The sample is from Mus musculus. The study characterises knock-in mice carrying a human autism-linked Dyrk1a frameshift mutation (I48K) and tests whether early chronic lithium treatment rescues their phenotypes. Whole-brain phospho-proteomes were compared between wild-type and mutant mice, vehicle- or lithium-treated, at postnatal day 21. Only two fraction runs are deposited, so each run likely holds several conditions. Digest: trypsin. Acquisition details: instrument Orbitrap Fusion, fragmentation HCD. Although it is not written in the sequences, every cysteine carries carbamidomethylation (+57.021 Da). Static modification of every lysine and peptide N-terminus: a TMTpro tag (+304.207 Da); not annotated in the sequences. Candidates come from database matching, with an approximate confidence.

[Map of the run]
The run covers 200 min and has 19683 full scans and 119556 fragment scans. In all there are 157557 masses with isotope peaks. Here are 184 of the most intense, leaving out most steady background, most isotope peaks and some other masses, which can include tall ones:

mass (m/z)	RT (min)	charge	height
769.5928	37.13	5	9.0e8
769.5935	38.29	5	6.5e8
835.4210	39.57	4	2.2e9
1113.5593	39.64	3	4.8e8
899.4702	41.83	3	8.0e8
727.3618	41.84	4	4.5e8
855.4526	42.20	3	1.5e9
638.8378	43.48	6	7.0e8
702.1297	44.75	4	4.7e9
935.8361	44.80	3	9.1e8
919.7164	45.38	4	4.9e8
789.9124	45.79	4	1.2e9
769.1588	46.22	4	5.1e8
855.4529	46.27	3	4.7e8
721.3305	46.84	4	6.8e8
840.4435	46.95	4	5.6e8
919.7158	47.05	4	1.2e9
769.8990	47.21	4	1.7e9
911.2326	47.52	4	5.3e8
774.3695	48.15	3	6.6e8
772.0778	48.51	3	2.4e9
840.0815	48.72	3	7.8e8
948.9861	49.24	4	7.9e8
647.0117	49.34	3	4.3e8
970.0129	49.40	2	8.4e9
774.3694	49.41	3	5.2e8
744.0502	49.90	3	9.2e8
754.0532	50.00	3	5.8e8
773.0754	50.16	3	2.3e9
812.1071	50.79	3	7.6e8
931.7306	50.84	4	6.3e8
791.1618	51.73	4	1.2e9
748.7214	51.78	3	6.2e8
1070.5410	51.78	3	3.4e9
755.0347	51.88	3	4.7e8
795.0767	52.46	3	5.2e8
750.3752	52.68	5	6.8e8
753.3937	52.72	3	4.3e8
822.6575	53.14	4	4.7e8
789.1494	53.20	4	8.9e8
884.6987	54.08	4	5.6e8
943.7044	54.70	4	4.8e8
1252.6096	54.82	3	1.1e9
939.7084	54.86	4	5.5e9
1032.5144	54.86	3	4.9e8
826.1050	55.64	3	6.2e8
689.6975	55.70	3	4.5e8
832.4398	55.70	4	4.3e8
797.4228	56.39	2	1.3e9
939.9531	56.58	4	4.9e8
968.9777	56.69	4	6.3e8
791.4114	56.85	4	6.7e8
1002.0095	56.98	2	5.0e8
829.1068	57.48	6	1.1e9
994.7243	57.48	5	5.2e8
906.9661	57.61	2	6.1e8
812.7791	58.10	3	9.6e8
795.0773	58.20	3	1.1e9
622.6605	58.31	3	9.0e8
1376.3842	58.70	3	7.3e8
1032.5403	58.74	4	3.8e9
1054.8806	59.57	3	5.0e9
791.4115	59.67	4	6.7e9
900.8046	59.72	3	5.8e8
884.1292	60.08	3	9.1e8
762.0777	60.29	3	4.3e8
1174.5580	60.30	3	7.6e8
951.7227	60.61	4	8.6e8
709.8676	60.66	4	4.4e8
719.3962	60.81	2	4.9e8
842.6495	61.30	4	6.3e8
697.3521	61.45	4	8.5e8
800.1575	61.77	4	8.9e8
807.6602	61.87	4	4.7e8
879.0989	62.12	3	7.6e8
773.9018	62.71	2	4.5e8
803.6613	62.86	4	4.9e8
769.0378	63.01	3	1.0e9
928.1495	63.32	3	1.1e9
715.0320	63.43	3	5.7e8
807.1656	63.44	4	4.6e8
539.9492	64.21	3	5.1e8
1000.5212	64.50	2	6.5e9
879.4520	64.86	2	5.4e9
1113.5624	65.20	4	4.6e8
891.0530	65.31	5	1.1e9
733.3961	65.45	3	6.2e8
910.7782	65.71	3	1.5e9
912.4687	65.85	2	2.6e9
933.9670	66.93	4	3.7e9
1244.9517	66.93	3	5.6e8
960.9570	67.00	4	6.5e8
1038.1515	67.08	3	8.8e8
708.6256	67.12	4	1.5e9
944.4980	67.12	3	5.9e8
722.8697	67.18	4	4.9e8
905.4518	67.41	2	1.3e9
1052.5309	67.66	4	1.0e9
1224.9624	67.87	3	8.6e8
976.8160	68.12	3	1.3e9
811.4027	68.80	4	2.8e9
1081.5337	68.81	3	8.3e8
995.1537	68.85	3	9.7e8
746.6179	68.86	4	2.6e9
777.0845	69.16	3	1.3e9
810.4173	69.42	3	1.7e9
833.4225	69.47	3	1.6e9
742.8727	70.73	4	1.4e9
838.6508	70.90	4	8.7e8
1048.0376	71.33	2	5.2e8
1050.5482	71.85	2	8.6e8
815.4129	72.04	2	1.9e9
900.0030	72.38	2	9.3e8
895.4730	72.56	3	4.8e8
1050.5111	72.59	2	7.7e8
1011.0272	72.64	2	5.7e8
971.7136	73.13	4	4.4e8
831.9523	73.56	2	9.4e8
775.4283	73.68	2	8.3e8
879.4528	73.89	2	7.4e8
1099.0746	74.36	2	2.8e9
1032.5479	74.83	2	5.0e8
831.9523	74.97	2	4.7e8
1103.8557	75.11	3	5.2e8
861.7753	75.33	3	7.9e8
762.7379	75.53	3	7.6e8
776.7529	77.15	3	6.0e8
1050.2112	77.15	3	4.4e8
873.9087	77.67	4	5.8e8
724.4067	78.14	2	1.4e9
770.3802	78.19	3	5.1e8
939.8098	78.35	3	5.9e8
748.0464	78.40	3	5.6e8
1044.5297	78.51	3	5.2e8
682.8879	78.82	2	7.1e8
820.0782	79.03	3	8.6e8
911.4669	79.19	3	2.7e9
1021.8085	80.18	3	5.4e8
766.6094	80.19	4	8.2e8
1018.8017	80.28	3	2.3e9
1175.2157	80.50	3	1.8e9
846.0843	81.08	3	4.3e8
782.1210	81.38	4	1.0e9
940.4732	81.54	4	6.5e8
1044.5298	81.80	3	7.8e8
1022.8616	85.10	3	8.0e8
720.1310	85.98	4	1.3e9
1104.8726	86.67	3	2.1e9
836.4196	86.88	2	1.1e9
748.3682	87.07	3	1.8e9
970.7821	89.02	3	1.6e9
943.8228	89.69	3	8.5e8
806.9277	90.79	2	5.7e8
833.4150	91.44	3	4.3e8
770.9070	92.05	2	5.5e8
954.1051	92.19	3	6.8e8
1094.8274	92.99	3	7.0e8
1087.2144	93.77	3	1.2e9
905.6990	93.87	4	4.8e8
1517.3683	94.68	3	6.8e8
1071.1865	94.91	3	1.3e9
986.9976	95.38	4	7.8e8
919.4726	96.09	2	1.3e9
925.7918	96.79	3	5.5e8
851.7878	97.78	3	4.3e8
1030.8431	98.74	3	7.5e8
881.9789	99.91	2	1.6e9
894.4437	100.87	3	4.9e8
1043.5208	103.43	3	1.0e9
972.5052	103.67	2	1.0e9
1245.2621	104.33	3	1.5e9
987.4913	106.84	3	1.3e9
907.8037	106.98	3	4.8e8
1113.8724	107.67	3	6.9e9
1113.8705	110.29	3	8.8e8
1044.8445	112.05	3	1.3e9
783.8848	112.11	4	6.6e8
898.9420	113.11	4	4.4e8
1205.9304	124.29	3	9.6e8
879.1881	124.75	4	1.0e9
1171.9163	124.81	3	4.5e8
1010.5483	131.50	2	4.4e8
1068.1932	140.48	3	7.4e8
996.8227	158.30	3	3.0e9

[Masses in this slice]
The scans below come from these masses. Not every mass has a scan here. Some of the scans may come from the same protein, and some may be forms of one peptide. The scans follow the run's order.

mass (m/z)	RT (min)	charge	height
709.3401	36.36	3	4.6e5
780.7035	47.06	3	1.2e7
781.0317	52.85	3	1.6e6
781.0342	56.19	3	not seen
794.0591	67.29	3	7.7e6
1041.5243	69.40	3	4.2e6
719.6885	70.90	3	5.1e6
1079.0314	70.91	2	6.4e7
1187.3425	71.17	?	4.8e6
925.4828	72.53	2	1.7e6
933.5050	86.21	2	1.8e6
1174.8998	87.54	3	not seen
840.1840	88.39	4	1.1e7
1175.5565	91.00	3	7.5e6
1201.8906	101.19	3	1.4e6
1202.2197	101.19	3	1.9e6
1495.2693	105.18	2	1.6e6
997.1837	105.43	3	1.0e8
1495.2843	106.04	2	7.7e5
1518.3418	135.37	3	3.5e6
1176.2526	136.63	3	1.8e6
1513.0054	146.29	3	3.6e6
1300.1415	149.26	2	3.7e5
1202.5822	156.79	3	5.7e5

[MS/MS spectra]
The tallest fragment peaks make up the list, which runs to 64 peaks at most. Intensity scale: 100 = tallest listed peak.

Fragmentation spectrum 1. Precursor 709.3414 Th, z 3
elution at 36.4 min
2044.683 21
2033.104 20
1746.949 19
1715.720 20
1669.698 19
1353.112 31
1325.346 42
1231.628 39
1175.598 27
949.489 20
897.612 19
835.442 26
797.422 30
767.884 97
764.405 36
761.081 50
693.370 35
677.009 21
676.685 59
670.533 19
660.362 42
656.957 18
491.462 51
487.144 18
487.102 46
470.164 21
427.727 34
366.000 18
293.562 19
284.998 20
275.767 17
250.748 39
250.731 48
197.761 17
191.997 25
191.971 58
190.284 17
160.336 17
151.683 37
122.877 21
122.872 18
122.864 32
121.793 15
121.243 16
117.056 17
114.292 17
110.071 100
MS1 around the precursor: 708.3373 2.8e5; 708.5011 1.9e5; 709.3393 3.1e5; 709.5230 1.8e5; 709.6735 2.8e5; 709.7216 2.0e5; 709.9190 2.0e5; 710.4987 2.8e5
Shortlist:
1. TGS(ph)QHGPQNAAAATFQR	55%
2. T(ph)GSQHGPQNAAAATFQR	35%
The site of the modification is ambiguous.
Peak annotations under the best match: imm H (110.07) | b6-H3PO4++ (427.73) | b4-H3PO4 (660.36) | precursor-H3PO4+++ (676.69) | y6 (693.37) | y7 (764.41) | b5-H3PO4 (797.42) | y8 (835.44) | y9 (949.49) | y12 (1231.63)

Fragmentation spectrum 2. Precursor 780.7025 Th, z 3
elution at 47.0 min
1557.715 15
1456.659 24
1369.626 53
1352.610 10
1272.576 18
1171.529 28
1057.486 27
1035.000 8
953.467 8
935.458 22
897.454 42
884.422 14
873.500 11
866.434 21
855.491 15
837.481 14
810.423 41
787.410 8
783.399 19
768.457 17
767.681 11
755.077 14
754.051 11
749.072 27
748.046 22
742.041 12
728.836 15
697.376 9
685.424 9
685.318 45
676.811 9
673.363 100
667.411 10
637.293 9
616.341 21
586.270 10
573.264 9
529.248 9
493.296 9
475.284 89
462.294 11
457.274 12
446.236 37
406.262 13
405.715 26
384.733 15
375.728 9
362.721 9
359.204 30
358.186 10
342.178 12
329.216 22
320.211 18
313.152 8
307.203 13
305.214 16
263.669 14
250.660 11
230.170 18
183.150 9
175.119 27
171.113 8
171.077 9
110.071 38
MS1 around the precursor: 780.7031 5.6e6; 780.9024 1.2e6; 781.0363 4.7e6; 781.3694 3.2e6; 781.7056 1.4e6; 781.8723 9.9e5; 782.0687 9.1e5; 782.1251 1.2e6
Shortlist:
1. TS(ph)PLTSPTNCSHGGLSPSR	99%
Peak annotations: imm H (110.07) | int. GL (171.11) | y1 (175.12) | cleaved tag (305.21) | int. PTN (313.15) | y3-NH3 (342.18) | y3 (359.20) | y8++ (405.72) | b1 (406.26) | y4 (446.24) | b2-H3PO4 (475.28) | y10++ (529.25) | b2 (573.26) | y11++ (586.27) | y6 (616.34) | y7 (673.36) | y13-NH3++ (676.81) | y13++ (685.32) | b4-H3PO4 (685.42) | y14++ (728.84) | precursor-H3PO4+++ (748.05) | b4 (783.40) | y8 (810.42) | b5-H2O (866.43) | b6-H3PO4 (873.50) | y17++ (884.42) | y9 (897.45) | b6-H2O (953.47) | y10 (1057.49) | y11 (1171.53) | y12 (1272.58) | y13-NH3 (1352.61) | y13 (1369.63) | y14 (1456.66) | y15 (1557.72)

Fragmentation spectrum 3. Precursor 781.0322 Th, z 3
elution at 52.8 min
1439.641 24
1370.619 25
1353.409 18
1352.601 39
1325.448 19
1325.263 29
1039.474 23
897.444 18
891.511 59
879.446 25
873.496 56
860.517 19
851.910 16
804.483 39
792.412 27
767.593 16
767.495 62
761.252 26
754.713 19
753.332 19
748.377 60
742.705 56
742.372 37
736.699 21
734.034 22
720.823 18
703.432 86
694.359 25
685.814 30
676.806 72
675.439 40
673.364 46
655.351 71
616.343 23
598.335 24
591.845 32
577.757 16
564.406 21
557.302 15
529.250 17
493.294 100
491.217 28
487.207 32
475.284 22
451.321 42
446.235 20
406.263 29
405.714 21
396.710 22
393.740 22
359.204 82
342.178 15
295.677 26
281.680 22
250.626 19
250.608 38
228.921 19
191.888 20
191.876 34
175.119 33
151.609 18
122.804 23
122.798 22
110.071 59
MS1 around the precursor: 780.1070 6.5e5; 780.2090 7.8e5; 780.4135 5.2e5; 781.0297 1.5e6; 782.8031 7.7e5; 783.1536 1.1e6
Against scan 2, the neutral mass is about 0.99 Da heavier. Shared peaks include scan 2's b1, y1, y3, y4, y6, y7, y8++ and y10++.
Shortlist:
1. TSPLTSPT(ph)N(deam)CSHGGLSPSR	70%
2. TSPLTSPTNCSHGGLS(ph)PSR with an M+1 precursor	15%
Peak annotations under the best match: imm H (110.07) | y1 (175.12) | y3-NH3 (342.18) | y3 (359.20) | y8-H2O++ (396.71) | y8++ (405.71) | b1 (406.26) | y4 (446.24) | b2-H2O (475.28) | b2 (493.29) | y10++ (529.25) | y11-H2O++ (577.76) | y6-H2O (598.34) | y6 (616.34) | y7-H2O (655.35) | y7 (673.36) | a4 (675.44) | y13-H3PO4++ (676.81) | b4 (703.43) | precursor-H3PO4+++ (748.38) | y8-H2O (792.41) | b5 (804.48) | b6-H2O (873.50) | y9-H2O (879.45) | b6 (891.51) | y10-H2O (1039.47) | y13-H3PO4 (1352.60) | y14-H3PO4 (1439.64)

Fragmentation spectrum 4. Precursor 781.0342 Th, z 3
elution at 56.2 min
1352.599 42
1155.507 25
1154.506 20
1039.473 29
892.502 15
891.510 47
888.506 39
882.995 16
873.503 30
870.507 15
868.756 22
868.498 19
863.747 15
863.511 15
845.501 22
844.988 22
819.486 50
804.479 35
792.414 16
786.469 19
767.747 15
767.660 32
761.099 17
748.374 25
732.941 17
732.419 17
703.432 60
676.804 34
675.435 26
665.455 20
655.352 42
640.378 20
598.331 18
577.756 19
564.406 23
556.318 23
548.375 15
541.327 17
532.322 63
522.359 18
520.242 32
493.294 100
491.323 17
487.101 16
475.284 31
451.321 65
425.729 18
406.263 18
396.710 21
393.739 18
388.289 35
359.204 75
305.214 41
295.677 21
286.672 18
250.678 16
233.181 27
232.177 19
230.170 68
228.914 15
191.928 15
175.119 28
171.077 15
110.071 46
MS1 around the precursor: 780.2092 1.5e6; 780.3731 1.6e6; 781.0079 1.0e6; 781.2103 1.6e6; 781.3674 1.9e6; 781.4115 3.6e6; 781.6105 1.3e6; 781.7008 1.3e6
Shortlist:
1. TSPLTSPTNCSHGGLS(ph)PSR with an M+1 precursor	95%
Peak annotations: imm H (110.07) | y1 (175.12) | cleaved tag (305.21) | y3 (359.20) | y8-H3PO4++ (396.71) | b1 (406.26) | b2-H2O (475.28) | b2 (493.29) | y10-H3PO4++ (520.24) | y6-H3PO4 (598.33) | y7-H3PO4 (655.35) | a4 (675.44) | b4 (703.43) | b5-H2O (786.47) | y8-H3PO4 (792.41) | b5 (804.48) | a6 (863.51) | b6-H2O (873.50) | b6 (891.51) | y10-H3PO4 (1039.47)

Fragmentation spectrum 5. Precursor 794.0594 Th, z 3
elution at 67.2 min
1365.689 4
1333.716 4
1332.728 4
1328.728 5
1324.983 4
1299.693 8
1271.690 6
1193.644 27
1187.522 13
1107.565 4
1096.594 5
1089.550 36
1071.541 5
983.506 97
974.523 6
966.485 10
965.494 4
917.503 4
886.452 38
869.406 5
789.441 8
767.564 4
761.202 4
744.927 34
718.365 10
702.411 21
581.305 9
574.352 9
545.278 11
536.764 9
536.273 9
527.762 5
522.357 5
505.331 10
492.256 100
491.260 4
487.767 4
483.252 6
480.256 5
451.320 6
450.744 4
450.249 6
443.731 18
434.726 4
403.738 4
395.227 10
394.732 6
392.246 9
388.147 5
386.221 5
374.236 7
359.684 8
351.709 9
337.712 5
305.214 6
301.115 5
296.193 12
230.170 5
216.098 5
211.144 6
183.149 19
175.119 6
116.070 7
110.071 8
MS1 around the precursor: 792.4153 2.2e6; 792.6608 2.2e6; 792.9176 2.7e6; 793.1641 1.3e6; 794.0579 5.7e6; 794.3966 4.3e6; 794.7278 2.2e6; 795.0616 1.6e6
Shortlist:
1. SLS(ph)QSQGDPLPPAHTGTFR	95%
Peak annotations: imm H (110.07) | y1 (175.12) | int. PL-CO (183.15) | int. PL (211.14) | int. QS (216.10) | int. QGD (301.12) | cleaved tag (305.21) | y6++ (359.68) | int. SQGD (388.15) | b1 (392.25) | y8-H2O++ (434.73) | y8++ (443.73) | y4 (480.26) | y9-H2O++ (483.25) | y9++ (492.26) | b2 (505.33) | b3-H3PO4 (574.35) | y5 (581.31) | b4-H3PO4 (702.41) | y6 (718.37) | b5-H3PO4 (789.44) | b5-H2O (869.41) | y8 (886.45) | b6-H3PO4 (917.50) | y9-H2O (965.49) | y9-NH3 (966.49) | b7-H3PO4 (974.52) | y9 (983.51) | b8-H3PO4 (1089.55) | y10 (1096.59) | b8 (1187.52) | y11 (1193.64) | b10-H3PO4 (1299.69) | y13 (1365.69)

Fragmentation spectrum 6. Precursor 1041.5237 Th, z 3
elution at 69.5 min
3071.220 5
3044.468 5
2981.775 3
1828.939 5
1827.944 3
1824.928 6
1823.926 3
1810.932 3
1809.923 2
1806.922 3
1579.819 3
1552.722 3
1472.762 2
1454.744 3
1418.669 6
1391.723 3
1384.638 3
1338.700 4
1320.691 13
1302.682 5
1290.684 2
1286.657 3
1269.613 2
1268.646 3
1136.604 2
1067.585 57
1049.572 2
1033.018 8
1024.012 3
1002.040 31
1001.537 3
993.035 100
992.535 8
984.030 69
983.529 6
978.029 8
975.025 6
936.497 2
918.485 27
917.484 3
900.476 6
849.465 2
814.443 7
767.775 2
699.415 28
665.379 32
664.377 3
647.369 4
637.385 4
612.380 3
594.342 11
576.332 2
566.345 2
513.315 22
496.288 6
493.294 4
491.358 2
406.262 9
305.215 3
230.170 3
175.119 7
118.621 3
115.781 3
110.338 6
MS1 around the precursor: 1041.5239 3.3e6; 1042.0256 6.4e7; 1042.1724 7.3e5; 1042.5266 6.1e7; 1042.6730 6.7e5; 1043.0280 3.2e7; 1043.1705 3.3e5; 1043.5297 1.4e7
Shortlist:
1. TSTAPSSPGVDSVPLQRTGSQHGPQNAAA	90%
Peak annotations: cleaved tag (305.22) | b1 (406.26) | b2 (493.29) | a3 (566.35) | b3-H2O (576.33) | b3 (594.34) | a4 (637.39) | b4-H2O (647.37) | b4 (665.38) | b6 (849.47) | b7-H2O (918.49) | b7 (936.50) | b17-H2O++ (984.03) | b17++ (993.04) | b11-H2O (1286.66) | b13-H2O (1472.76)

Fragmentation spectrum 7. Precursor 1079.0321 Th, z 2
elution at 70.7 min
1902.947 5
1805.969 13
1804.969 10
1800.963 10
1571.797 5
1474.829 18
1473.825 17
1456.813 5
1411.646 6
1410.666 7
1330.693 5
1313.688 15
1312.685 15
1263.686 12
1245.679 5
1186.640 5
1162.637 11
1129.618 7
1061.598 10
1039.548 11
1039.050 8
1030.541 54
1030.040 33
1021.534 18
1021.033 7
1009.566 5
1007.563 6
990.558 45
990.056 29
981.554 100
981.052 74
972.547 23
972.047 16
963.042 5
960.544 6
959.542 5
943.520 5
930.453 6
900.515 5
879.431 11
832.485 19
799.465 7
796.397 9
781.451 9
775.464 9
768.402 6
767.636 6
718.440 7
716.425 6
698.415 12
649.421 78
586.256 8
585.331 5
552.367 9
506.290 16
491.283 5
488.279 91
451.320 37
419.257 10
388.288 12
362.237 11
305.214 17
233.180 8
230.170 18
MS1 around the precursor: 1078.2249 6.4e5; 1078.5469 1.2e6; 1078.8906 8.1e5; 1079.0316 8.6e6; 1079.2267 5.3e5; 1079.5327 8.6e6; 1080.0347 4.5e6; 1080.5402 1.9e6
Shortlist:
1. GGS(ph)PLTTTQGGS(ph)PTK	99%
Peak annotations: cleaved tag (305.21) | b1 (362.24) | b2 (419.26) | y1 (451.32) | b3-H3PO4 (488.28) | y2 (552.37) | b4-H3PO4 (585.33) | b3 (586.26) | y3 (649.42) | b5-H3PO4 (698.42) | y4-H3PO4 (718.44) | a5 (768.40) | y5-H3PO4 (775.46) | b5 (796.40) | b6-H3PO4 (799.47) | y6-H3PO4 (832.49) | b6-H2O (879.43) | b7-H3PO4 (900.52) | y7-H3PO4 (960.54) | precursor-H3PO4++ (1030.04) | precursor-H3PO4++ iso1 (1030.54) | y8-H3PO4 (1061.60) | b9-H3PO4 (1129.62) | y9-H3PO4 (1162.64) | b10-H3PO4 (1186.64) | y10-H3PO4 (1263.69) | b12-H3PO4 (1410.67) | y12-H3PO4 (1473.83) | y12-H3PO4 iso1 (1474.83) | y12 (1571.80)

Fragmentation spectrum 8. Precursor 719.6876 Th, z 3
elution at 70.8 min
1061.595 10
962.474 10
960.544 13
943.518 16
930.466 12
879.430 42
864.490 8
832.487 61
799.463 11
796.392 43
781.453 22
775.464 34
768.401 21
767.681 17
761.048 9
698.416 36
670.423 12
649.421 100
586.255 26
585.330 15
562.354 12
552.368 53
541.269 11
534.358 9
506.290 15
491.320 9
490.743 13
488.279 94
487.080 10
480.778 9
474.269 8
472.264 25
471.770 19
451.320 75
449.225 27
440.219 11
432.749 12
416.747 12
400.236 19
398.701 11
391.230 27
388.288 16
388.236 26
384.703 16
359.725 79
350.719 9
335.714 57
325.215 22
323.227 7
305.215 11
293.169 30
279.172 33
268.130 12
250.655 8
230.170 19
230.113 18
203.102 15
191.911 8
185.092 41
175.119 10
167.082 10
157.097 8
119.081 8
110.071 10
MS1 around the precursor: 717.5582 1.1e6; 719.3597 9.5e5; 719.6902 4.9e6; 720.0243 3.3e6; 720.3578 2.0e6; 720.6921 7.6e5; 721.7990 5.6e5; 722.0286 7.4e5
The same neutral mass as scan 7, at another charge and at about the same time. Recurring here: scan 7's b3, b5, y1, y2 and y3.
Shortlist:
1. GGS(ph)PLTTTQGGS(ph)PTK	99%
Peak annotations: int. TT-H2O (185.09) | int. TT (203.10) | int. TQ (230.11) | cleaved tag (305.22) | y3++ (325.22) | y4-H3PO4++ (359.73) | y5-H3PO4++ (388.24) | y6-H3PO4++ (416.75) | y1 (451.32) | y7-H3PO4++ (480.78) | b3-H3PO4 (488.28) | y2-H2O (534.36) | y2 (552.37) | b4-H3PO4 (585.33) | b3 (586.26) | y3 (649.42) | b5-H3PO4 (698.42) | a5 (768.40) | y5-H3PO4 (775.46) | b5 (796.39) | b6-H3PO4 (799.46) | y6-H3PO4 (832.49) | b6-H2O (879.43) | y6 (930.47) | y7-H3PO4 (960.54) | y8-H3PO4 (1061.60)

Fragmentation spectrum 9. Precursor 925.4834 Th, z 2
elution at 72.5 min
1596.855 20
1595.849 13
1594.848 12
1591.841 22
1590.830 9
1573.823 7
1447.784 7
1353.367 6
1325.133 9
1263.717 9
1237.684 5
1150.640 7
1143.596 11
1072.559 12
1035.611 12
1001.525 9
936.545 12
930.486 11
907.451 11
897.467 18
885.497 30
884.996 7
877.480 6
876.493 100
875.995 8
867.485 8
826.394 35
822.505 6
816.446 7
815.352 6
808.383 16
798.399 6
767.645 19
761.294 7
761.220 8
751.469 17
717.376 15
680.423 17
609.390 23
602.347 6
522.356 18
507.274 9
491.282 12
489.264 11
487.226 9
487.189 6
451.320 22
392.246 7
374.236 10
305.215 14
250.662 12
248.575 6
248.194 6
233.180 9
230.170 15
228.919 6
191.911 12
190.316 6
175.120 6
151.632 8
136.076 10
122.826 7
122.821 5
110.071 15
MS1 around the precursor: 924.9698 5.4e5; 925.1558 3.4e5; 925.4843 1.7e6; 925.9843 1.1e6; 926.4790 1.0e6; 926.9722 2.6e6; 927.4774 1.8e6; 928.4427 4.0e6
Shortlist:
1. S(ph)DIDVNAAASAK	99%
Peak annotations: cleaved tag (305.22) | y1 (451.32) | b2-H3PO4 (489.26) | y2 (522.36) | b3-H3PO4 (602.35) | y3 (609.39) | y4 (680.42) | b4-H3PO4 (717.38) | y5 (751.47) | b4 (815.35) | b5-H3PO4 (816.45) | y6 (822.51) | precursor-H3PO4++ (876.49) | b6-H3PO4 (930.49) | y7 (936.55) | b7-H3PO4 (1001.53) | y8 (1035.61) | b8-H3PO4 (1072.56) | b9-H3PO4 (1143.60) | y9 (1150.64) | y10 (1263.72)

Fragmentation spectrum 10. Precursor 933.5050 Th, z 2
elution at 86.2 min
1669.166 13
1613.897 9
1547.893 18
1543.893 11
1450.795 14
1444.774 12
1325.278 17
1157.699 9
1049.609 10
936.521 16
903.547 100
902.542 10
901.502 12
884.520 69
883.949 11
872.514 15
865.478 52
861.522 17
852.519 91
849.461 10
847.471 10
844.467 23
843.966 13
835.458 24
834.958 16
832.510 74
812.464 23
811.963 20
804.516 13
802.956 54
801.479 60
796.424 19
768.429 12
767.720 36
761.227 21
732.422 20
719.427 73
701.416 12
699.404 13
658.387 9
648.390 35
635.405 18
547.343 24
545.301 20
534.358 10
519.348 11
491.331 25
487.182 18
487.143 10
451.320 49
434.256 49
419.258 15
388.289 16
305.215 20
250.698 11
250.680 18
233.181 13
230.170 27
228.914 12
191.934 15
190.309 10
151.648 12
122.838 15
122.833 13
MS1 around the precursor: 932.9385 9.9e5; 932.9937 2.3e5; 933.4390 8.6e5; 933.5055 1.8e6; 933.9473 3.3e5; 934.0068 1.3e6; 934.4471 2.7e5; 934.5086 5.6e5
Shortlist:
1. EITALAPS(ph)TM(ox)K	98%
Peak annotations: cleaved tag (305.22) | b1 (434.26) | y1 (451.32) | a2 (519.35) | y2-CH4SO (534.36) | b2 (547.34) | y3-CH4SO (635.41) | b3 (648.39) | y3 (699.40) | b4-H2O (701.42) | b4 (719.43) | y4-H3PO4 (768.43) | a5 (804.52) | b5 (832.51) | y5-H3PO4 (865.48) | precursor-H3PO4++ (884.52) | precursor-CH4SO++ (901.50) | b6 (903.55) | y6-H3PO4 (936.52)

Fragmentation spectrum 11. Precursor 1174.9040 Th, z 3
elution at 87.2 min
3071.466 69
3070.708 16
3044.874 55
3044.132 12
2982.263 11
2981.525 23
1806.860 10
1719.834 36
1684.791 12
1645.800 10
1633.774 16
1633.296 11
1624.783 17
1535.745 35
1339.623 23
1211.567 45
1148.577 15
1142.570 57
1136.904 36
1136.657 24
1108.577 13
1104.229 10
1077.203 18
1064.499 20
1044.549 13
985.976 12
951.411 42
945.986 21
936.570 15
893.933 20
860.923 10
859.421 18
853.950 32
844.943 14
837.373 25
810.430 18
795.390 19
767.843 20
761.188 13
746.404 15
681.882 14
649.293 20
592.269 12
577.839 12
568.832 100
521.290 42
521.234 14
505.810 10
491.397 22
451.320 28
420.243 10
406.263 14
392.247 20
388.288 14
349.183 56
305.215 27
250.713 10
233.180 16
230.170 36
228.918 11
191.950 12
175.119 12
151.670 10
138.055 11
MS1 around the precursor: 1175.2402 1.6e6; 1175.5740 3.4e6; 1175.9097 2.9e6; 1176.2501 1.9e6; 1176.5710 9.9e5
Shortlist:
1. TNGKGS(ph)PEEQSPSPVQFINSTGAGDSSR	85%
2. TNGKGSPEEQS(ph)PSPVQFINSTGAGDSSR	15%
The site of the modification is ambiguous.
Peak annotations under the best match: y1 (175.12) | cleaved tag (305.22) | y3 (349.18) | b1 (406.26) | y5 (521.23) | y6 (592.27) | y7 (649.29) | y9 (837.37) | b11-NH3++ (893.93) | y10 (951.41) | b13-NH3++ (985.98) | y11 (1064.50) | y12 (1211.57) | y13 (1339.62) | y15 (1535.75) | y17 (1719.83) | y18 (1806.86)

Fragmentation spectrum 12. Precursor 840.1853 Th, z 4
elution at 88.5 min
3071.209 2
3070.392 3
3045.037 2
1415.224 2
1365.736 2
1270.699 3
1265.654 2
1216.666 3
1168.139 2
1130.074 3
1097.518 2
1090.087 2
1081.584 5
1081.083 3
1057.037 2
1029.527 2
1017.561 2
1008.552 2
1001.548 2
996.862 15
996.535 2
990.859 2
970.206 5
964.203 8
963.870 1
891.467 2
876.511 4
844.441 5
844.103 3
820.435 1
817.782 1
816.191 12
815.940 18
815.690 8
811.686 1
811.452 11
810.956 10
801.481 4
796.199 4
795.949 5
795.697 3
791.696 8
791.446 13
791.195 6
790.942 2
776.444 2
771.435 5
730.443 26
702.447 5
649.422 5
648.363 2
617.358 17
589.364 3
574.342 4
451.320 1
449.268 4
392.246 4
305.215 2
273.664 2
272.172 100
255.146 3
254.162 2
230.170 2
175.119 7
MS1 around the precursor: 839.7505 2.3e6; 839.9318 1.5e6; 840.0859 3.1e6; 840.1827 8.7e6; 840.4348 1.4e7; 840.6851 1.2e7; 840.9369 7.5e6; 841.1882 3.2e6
Shortlist:
1. SGPALPPEGTLARS(ph)PS(ph)IDSIQKDPR	85%
Peak annotations: y1 (175.12) | y2-H2O (254.16) | y2-NH3 (255.15) | y2 (272.17) | cleaved tag (305.22) | b1 (392.25) | b2 (449.27) | y7++ (574.34) | a4 (589.36) | b4 (617.36) | a5 (702.45) | b5 (730.44) | y11-H3PO4++ (771.44) | b13++ (776.44) | b14-H3PO4++ (810.96) | b14-H3PO4++ iso1 (811.45) | precursor-H3PO4++++ (815.69) | precursor-H3PO4++++ iso1 (815.94) | precursor-H3PO4++++ iso2 (816.19) | b23+++ (1029.53) | b18-H3PO4++ (1057.04) | b18-NH3++ (1097.52) | y20-H3PO4++ (1265.65)

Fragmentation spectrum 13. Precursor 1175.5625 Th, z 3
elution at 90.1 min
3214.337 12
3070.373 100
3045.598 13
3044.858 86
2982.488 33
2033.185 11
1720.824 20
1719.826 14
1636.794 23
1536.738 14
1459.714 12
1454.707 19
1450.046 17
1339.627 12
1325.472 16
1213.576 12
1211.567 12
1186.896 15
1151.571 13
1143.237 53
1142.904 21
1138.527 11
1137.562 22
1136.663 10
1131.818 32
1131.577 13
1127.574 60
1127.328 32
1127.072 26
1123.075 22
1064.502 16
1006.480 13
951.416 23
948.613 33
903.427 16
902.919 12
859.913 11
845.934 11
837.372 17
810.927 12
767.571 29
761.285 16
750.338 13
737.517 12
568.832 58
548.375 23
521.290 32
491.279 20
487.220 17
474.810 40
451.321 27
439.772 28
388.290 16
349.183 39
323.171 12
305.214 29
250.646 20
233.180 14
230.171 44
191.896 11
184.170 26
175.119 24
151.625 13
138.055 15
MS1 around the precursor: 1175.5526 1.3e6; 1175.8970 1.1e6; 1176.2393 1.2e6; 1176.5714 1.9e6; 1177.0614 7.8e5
Shortlist:
1. T(ph)N(deam)GKGSPEEQSPSPVQFINSTGAGDSSR with an M+1 precursor	90%
Peak annotations: y1 (175.12) | cleaved tag (305.21) | y3 (349.18) | b6-H3PO4++ (568.83) | y8 (750.34) | y9 (837.37) | y10 (951.42) | y11 (1064.50) | b6-H3PO4 (1136.66) | y12 (1211.57) | y13 (1339.63) | y17 (1719.83) | y17 iso1 (1720.82)

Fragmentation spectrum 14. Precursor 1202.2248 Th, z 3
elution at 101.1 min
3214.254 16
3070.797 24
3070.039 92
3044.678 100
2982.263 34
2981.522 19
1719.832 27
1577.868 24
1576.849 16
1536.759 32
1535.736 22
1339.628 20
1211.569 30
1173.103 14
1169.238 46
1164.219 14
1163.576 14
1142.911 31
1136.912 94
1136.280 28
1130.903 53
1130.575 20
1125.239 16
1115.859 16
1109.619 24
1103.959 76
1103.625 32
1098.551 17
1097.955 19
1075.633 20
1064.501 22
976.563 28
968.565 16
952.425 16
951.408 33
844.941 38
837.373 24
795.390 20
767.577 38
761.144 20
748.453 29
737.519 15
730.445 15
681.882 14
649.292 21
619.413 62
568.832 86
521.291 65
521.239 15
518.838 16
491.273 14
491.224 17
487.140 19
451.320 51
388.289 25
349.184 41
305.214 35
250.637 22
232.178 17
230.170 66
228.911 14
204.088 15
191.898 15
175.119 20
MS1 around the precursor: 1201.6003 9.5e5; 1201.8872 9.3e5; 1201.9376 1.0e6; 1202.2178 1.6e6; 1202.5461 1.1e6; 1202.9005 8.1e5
Shortlist:
1. T(ph)N(deam)GKGS(ph)PEEQSPSPVQFINSTGAGDSSR with an M+1 precursor	35%
2. TNGKGS(ph)PEEQS(ph)PSPVQFINSTGAGDSSR with an M+2 precursor	35%
3. T(ph)NGKGS(ph)PEEQSPSPVQFINSTGAGDSSR with an M+2 precursor	10%
4. T(ph)NGKGSPEEQS(ph)PSPVQFINSTGAGDSSR with an M+2 precursor	5%
Peak annotations under the best match: y1 (175.12) | cleaved tag (305.21) | y3 (349.18) | y7 (649.29) | y9 (837.37) | y10 (951.41) | y11 (1064.50) | b5-NH3 (1130.58) | precursor-H3PO4+++ (1169.24) | y12 (1211.57) | y13 (1339.63) | y15 (1535.74) | y17 (1719.83)

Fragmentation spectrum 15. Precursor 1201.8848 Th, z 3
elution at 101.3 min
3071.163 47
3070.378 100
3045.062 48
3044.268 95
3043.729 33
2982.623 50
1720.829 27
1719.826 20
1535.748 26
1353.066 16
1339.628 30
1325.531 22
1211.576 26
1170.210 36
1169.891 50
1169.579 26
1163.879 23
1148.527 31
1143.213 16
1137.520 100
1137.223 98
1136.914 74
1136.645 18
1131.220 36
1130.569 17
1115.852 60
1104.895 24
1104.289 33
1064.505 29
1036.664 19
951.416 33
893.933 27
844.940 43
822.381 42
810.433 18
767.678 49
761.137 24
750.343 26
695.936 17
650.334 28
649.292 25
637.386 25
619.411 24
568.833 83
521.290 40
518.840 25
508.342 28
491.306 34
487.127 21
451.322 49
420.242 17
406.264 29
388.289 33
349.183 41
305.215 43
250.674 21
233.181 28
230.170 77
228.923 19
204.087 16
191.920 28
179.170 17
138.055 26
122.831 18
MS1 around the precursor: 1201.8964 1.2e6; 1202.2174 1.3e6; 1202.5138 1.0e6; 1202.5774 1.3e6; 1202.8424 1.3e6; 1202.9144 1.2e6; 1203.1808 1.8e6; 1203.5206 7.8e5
Against scan 11, the neutral mass is about 80.94 Da heavier. Shared peaks include that scan's y3, y7, y10, y11, y12, y13, y15 and y17.
Shortlist:
1. TN(deam)GKGS(ph)PEEQS(ph)PSPVQFINSTGAGDSSR	90%
Peak annotations: cleaved tag (305.22) | y3 (349.18) | b1 (406.26) | b2 (521.29) | b6-H3PO4++ (568.83) | y7 (649.29) | y8 (750.34) | b10-H3PO4++ (810.43) | b11-H3PO4++ (893.93) | y10 (951.42) | y11 (1064.51) | b6-H3PO4 (1136.65) | y12 (1211.58) | y13 (1339.63) | y15 (1535.75) | y17 (1719.83) | y17 iso1 (1720.83)

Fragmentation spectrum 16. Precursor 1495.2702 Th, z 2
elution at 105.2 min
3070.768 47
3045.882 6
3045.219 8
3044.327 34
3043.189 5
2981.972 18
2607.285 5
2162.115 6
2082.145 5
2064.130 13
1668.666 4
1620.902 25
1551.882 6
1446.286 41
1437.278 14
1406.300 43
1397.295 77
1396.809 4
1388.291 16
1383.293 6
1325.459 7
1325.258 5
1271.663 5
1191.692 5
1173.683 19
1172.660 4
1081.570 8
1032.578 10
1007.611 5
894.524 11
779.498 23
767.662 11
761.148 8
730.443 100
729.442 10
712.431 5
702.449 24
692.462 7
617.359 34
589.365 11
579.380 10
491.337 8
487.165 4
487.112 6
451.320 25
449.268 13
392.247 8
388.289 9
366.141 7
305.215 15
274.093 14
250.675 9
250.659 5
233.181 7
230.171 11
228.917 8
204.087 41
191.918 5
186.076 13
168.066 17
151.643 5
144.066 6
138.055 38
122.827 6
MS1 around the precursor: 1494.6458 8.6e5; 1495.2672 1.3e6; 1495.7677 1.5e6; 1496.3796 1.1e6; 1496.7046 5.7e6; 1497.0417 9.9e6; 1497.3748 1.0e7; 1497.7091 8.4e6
Against scan 12, the neutral mass is about 368.19 Da lighter. Recurring here: scan 12's b1, b2, b4 and b5.
Shortlist:
1. SGPALPPEGTLARS(ph)PS(ph)IDSIQK	98%
Peak annotations: cleaved tag (305.22) | b1 (392.25) | b2 (449.27) | y1 (451.32) | y2 (579.38) | a4 (589.37) | b4 (617.36) | y3 (692.46) | a5 (702.45) | b5-H2O (712.43) | b5 (730.44) | y4 (779.50) | y5 (894.52) | y6 (1007.61) | y17-H3PO4++ (1081.57) | y8-H3PO4 (1173.68) | y8 (1271.66) | precursor-H3PO4++ (1446.29) | b13 (1551.88) | b14-H3PO4 (1620.90) | y17-H3PO4 (2162.12)

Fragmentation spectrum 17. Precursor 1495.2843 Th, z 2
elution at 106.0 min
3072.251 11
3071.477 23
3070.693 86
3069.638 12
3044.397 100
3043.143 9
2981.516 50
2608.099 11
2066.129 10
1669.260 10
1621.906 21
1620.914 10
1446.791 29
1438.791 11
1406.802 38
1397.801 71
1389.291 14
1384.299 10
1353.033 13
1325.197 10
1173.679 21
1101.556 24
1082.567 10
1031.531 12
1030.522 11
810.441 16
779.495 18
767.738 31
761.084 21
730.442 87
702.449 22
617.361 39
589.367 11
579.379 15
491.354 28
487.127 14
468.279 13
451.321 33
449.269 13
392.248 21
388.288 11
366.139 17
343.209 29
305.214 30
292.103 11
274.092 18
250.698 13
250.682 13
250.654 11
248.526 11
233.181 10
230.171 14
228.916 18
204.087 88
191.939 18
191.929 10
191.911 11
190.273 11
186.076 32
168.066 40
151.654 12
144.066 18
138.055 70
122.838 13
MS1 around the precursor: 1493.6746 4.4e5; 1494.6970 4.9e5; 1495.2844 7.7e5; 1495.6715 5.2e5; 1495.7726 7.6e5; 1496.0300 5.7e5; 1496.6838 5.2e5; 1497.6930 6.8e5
Same precursor as scan 16. Recurring here: scan 16's b1, b2, b4, b5, y1, y2 and y4.
Shortlist:
1. SGPALPPEGTLARS(ph)PS(ph)IDSIQK	80%
2. SGPALPPEGT(ph)LARSPS(ph)IDSIQK	5%
The site of the modification is ambiguous.
Peak annotations under the best match: cleaved tag (305.21) | b1 (392.25) | b2 (449.27) | y1 (451.32) | y2 (579.38) | a4 (589.37) | b4 (617.36) | a5 (702.45) | b5 (730.44) | y4 (779.50) | y8-H3PO4 (1173.68) | b14-H3PO4 (1620.91)

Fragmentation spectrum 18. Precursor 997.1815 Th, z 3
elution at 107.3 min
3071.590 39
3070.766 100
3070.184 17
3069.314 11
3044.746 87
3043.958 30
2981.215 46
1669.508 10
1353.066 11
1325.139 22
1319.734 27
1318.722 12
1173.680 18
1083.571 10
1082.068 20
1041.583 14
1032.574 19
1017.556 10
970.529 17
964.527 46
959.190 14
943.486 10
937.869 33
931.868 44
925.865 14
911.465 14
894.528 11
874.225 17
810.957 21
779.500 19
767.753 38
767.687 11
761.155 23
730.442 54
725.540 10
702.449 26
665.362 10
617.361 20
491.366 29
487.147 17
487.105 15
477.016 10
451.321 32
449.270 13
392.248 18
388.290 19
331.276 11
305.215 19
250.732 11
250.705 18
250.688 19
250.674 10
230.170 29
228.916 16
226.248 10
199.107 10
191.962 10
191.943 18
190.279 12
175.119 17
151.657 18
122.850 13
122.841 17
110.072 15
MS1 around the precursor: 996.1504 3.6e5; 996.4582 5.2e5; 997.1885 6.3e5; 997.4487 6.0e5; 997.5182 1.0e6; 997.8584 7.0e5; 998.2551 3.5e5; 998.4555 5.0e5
Same neutral mass as scan 16, in a different charge state, but 2 min later. The peaks in common include scan 16's b1, b2, b4, b5, y1, y4 and y5.
Shortlist:
1. SGPALPPEGTLARS(ph)PS(ph)IDSIQK	85%
2. SGPALPPEGT(ph)LARSPS(ph)IDSIQK	5%
The site of the modification is ambiguous.
Peak annotations under the best match: cleaved tag (305.22) | b1 (392.25) | b2 (449.27) | y1 (451.32) | b4 (617.36) | a5 (702.45) | b5 (730.44) | y4 (779.50) | b14-H3PO4++ (810.96) | y5 (894.53) | precursor-H3PO4+++ (964.53) | y8-H3PO4 (1173.68)

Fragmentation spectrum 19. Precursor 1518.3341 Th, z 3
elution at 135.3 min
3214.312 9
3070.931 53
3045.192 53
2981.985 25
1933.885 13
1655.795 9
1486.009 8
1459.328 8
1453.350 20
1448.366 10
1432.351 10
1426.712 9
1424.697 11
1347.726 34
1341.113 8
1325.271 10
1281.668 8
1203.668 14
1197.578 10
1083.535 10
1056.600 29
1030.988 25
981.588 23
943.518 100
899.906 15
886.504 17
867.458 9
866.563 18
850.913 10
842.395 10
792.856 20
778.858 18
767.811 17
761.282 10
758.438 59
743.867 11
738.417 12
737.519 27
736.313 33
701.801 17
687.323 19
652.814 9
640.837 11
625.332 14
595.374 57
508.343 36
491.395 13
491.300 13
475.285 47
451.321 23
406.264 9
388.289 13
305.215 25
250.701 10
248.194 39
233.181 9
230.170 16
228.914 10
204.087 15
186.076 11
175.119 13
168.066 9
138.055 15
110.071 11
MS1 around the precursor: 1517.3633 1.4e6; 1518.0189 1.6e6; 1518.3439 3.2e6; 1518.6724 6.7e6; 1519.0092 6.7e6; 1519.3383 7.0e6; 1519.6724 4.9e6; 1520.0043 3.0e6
Shortlist:
1. TS(ph)PLTS(ph)PTNCSHGGLSPSM(ox)LDYDTENLNSEEIYSSLR	35%
2. TS(ph)PLTSPTNCSHGGLS(ph)PSM(ox)LDYDTENLNSEEIYSSLR	10%
3. TS(ph)PLT(ph)SPTNCSHGGLSPSM(ox)LDYDTENLNSEEIYSSLR	10%
4. TSPLTS(ph)PTNCSHGGLS(ph)PSM(ox)LDYDTENLNSEEIYSSLR	5%
The site of the modification is ambiguous.
Peak annotations under the best match: imm H (110.07) | y1 (175.12) | cleaved tag (305.22) | b1 (406.26) | b2-H3PO4 (475.29) | y5 (625.33) | y6 (738.42) | y7 (867.46) | y9 (1083.54) | y10 (1197.58) | y12 (1424.70)

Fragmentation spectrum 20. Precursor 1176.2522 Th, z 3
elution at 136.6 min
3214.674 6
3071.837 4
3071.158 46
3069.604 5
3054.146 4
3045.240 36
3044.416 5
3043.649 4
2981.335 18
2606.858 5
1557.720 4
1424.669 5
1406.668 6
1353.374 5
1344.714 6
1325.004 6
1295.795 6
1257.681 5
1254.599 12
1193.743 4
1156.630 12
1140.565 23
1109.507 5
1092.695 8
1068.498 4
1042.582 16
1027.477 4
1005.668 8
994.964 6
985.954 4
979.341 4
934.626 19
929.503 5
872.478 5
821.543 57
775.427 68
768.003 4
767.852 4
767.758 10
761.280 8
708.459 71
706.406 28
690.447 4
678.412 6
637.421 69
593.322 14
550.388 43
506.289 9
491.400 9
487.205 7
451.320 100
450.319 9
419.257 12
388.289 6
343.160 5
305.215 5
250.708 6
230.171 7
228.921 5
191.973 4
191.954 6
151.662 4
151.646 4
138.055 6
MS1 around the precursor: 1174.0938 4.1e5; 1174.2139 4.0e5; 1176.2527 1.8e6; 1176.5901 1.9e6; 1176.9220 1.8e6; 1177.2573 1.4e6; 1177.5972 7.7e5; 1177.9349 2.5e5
Shortlist:
1. NSSLS(ph)PGLNTSN(deam)GDGSETETTSAILASVK	65%
2. NSSLS(ph)PGLNTSNGDGSETETTSAILASVK with an M+1 precursor	25%
The extra dalton could be deamidation or an isotope peak.
Peak annotations under the best match: cleaved tag (305.22) | b1 (419.26) | y1 (451.32) | b2 (506.29) | y2 (550.39) | b3 (593.32) | y3 (637.42) | a4 (678.41) | y4-H2O (690.45) | b4 (706.41) | y4 (708.46) | b5-H3PO4 (775.43) | y5 (821.54) | b6-H3PO4 (872.48) | b7-H3PO4 (929.50) | y6 (934.63) | y7 (1005.67) | b7 (1027.48) | b8-H3PO4 (1042.58) | y8 (1092.70) | b8 (1140.57) | b9-H3PO4 (1156.63) | y9 (1193.74) | b9 (1254.60) | b10-H3PO4 (1257.68) | b11-H3PO4 (1344.71) | b11-H2O (1424.67) | b12 (1557.72)

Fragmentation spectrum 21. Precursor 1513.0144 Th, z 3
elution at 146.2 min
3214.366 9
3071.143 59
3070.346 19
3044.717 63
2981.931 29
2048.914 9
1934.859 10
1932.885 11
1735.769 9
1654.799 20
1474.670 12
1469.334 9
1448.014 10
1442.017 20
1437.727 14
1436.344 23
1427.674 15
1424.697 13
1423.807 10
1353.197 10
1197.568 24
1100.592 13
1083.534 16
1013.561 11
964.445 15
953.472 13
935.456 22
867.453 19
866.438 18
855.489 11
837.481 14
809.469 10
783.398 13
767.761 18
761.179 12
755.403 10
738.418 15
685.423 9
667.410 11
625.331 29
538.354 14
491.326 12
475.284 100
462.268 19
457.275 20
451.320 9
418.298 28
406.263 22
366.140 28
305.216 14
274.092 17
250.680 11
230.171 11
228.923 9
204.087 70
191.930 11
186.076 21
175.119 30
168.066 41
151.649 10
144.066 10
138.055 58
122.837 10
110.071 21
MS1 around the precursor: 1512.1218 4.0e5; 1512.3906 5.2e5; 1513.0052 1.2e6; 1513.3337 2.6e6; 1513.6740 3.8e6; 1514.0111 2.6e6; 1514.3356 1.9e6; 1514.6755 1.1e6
Shortlist:
1. TS(ph)PLTS(ph)PTNCSHGGLSPSMLDYDTENLNSEEIYSSLR	50%
2. TS(ph)PLT(ph)SPTNCSHGGLSPSMLDYDTENLNSEEIYSSLR	20%
3. TS(ph)PLTSPTNCSHGGLS(ph)PSMLDYDTENLNSEEIYSSLR	10%
The site of the modification is ambiguous.
Peak annotations under the best match: imm H (110.07) | y1 (175.12) | cleaved tag (305.22) | b1 (406.26) | y4 (462.27) | b2-H3PO4 (475.28) | y5 (625.33) | b4-H3PO4 (685.42) | y6 (738.42) | a4 (755.40) | b4 (783.40) | b5-H2O (866.44) | y7 (867.45) | b6-H3PO4 (953.47) | y9 (1083.53) | y10 (1197.57) | y12 (1424.70) | y14 (1654.80) | y16 (1932.89)

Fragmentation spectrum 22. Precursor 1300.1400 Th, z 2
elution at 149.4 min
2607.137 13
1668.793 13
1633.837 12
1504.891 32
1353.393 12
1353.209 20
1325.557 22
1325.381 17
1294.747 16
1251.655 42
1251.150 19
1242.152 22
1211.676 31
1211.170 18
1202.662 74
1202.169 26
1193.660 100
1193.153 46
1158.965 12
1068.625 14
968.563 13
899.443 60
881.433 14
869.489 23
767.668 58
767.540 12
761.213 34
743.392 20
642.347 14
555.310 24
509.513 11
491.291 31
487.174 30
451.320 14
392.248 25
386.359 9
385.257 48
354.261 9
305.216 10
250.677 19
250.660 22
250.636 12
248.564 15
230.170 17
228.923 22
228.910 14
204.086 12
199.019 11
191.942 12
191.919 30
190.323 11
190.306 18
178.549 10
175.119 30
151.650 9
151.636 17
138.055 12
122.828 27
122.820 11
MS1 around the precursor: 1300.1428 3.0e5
Shortlist:
1. SYSTSS(ph)PINIVVSSAGLS(ph)PIR	65%
2. SYSTS(ph)SPINIVVSSAGLS(ph)PIR	15%
3. SYSTSS(ph)PINIVVSS(ph)AGLSPIR	5%
4. SYSTSS(ph)PINIVVS(ph)SAGLSPIR	5%
The site of the modification is ambiguous.
Peak annotations under the best match: y1 (175.12) | cleaved tag (305.22) | y3 (385.26) | b1 (392.25) | b2 (555.31) | b3 (642.35) | b4 (743.39) | y9-H3PO4 (869.49) | b6-H3PO4 (899.44) | y10-H3PO4 (968.56) | precursor-H3PO4++ (1251.15) | precursor-H3PO4++ iso1 (1251.66) | y13-H3PO4 (1294.75) | y15-H3PO4 (1504.89)

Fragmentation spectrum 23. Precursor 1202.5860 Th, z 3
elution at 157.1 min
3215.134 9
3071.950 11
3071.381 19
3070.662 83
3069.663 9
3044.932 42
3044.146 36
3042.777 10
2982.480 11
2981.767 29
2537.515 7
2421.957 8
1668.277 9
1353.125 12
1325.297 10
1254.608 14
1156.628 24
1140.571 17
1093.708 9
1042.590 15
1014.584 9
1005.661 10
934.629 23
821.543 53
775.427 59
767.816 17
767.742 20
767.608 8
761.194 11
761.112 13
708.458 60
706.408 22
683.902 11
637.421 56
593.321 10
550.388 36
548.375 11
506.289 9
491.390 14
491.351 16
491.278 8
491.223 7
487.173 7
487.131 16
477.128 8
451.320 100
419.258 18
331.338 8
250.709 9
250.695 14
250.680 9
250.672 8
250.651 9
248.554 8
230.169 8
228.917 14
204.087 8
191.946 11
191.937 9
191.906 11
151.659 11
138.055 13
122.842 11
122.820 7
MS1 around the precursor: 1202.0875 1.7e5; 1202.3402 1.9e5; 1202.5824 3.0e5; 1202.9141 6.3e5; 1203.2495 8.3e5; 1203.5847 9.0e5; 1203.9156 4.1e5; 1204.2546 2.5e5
Shortlist:
1. NSSLS(ph)PGLNTS(ph)NGDGSETETTSAILASVK	20%
2. NSSLS(ph)PGLNTSNGDGS(ph)ETETTSAILASVK	20%
3. NSSLS(ph)PGLNTSNGDGSETETTS(ph)AILASVK	20%
4. NSSLS(ph)PGLNTSNGDGSETET(ph)TSAILASVK	15%
The site of the modification is ambiguous.
Peak annotations under the best match: b1 (419.26) | y1 (451.32) | b2 (506.29) | y2 (550.39) | b3 (593.32) | y3 (637.42) | b4 (706.41) | y4 (708.46) | b5-H3PO4 (775.43) | y5 (821.54) | y6 (934.63) | y7 (1005.66) | b8-H3PO4 (1042.59) | b8 (1140.57) | b9-H3PO4 (1156.63) | b9 (1254.61)

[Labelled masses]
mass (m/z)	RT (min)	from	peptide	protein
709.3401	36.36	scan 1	TGS(ph)QHGPQNAAAATFQR (site uncertain)	Ctnnd2
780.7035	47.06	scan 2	TS(ph)PLTSPTNCSHGGLSPSR	Clasp1
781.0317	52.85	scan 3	TSPLTSPT(ph)N(deam)CSHGGLSPSR (modification uncertain)	Clasp1
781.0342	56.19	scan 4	TSPLTSPTNCSHGGLS(ph)PSR with an M+1 precursor	Clasp1
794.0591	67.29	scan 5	SLS(ph)QSQGDPLPPAHTGTFR	Ctnnd2
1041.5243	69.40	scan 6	TSTAPSSPGVDSVPLQRTGSQHGPQNAAA	Ctnnd2
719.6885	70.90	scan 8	GGS(ph)PLTTTQGGS(ph)PTK	Ctnnd2
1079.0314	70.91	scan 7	GGS(ph)PLTTTQGGS(ph)PTK	Ctnnd2
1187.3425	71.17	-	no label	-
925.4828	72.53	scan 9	S(ph)DIDVNAAASAK	Clasp1
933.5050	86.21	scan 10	EITALAPS(ph)TM(ox)K	Actg1 (or a close relative)
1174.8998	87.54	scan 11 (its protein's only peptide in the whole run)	TNGKGS(ph)PEEQSPSPVQFINSTGAGDSSR (site uncertain)	Cep41 (rests on one peptide)
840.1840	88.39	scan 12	SGPALPPEGTLARS(ph)PS(ph)IDSIQKDPR	Ctnnd2
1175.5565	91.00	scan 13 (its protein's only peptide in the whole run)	T(ph)N(deam)GKGSPEEQSPSPVQFINSTGAGDSSR with an M+1 precursor	Cep41 (rests on one peptide)
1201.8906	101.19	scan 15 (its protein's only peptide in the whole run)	TN(deam)GKGS(ph)PEEQS(ph)PSPVQFINSTGAGDSSR	Cep41 (rests on one peptide)
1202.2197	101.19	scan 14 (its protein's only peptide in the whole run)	T(ph)N(deam)GKGS(ph)PEEQSPSPVQFINSTGAGDSSR with an M+1 precursor (modification uncertain)	Cep41 (rests on one peptide)
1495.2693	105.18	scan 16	SGPALPPEGTLARS(ph)PS(ph)IDSIQK	Ctnnd2
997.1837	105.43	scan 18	SGPALPPEGTLARS(ph)PS(ph)IDSIQK (site uncertain)	Ctnnd2
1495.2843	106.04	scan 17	SGPALPPEGTLARS(ph)PS(ph)IDSIQK (site uncertain)	Ctnnd2
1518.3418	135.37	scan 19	TS(ph)PLTS(ph)PTNCSHGGLSPSM(ox)LDYDTENLNSEEIYSSLR (only a guess)	a variant or close relative of Clasp1, if the peptide is right
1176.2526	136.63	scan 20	NSSLS(ph)PGLNTSN(deam)GDGSETETTSAILASVK (uncertain)	Ctnnd2
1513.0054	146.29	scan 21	TS(ph)PLTS(ph)PTNCSHGGLSPSMLDYDTENLNSEEIYSSLR (uncertain)	a variant or close relative of Clasp1, if the peptide is right
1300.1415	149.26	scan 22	SYSTSS(ph)PINIVVSSAGLS(ph)PIR (site uncertain)	Ctnnd2
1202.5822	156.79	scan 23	NSSLS(ph)PGLNTS(ph)NGDGSETETTSAILASVK (only a guess)	Ctnnd2, if the peptide is right

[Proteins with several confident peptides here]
- Scans 1, 5, 6, 7, 8, 12, 16, 17, 18, 20 and 22: 8 peptides of Catenin delta-2 (Ctnnd2, O35927). These scans cover residues 28-56, 262-276, 307-327, 433-485 and 516-540 of its 1247 residues. Scan 23 may belong here too.
- Scans 2, 3, 4 and 9: 2 peptides of CLIP-associating protein 1 (Clasp1, Q80TV8). These scans cover residues 600-611 and 1105-1123 of its 1535 residues. Scans 19 and 21 may belong here too.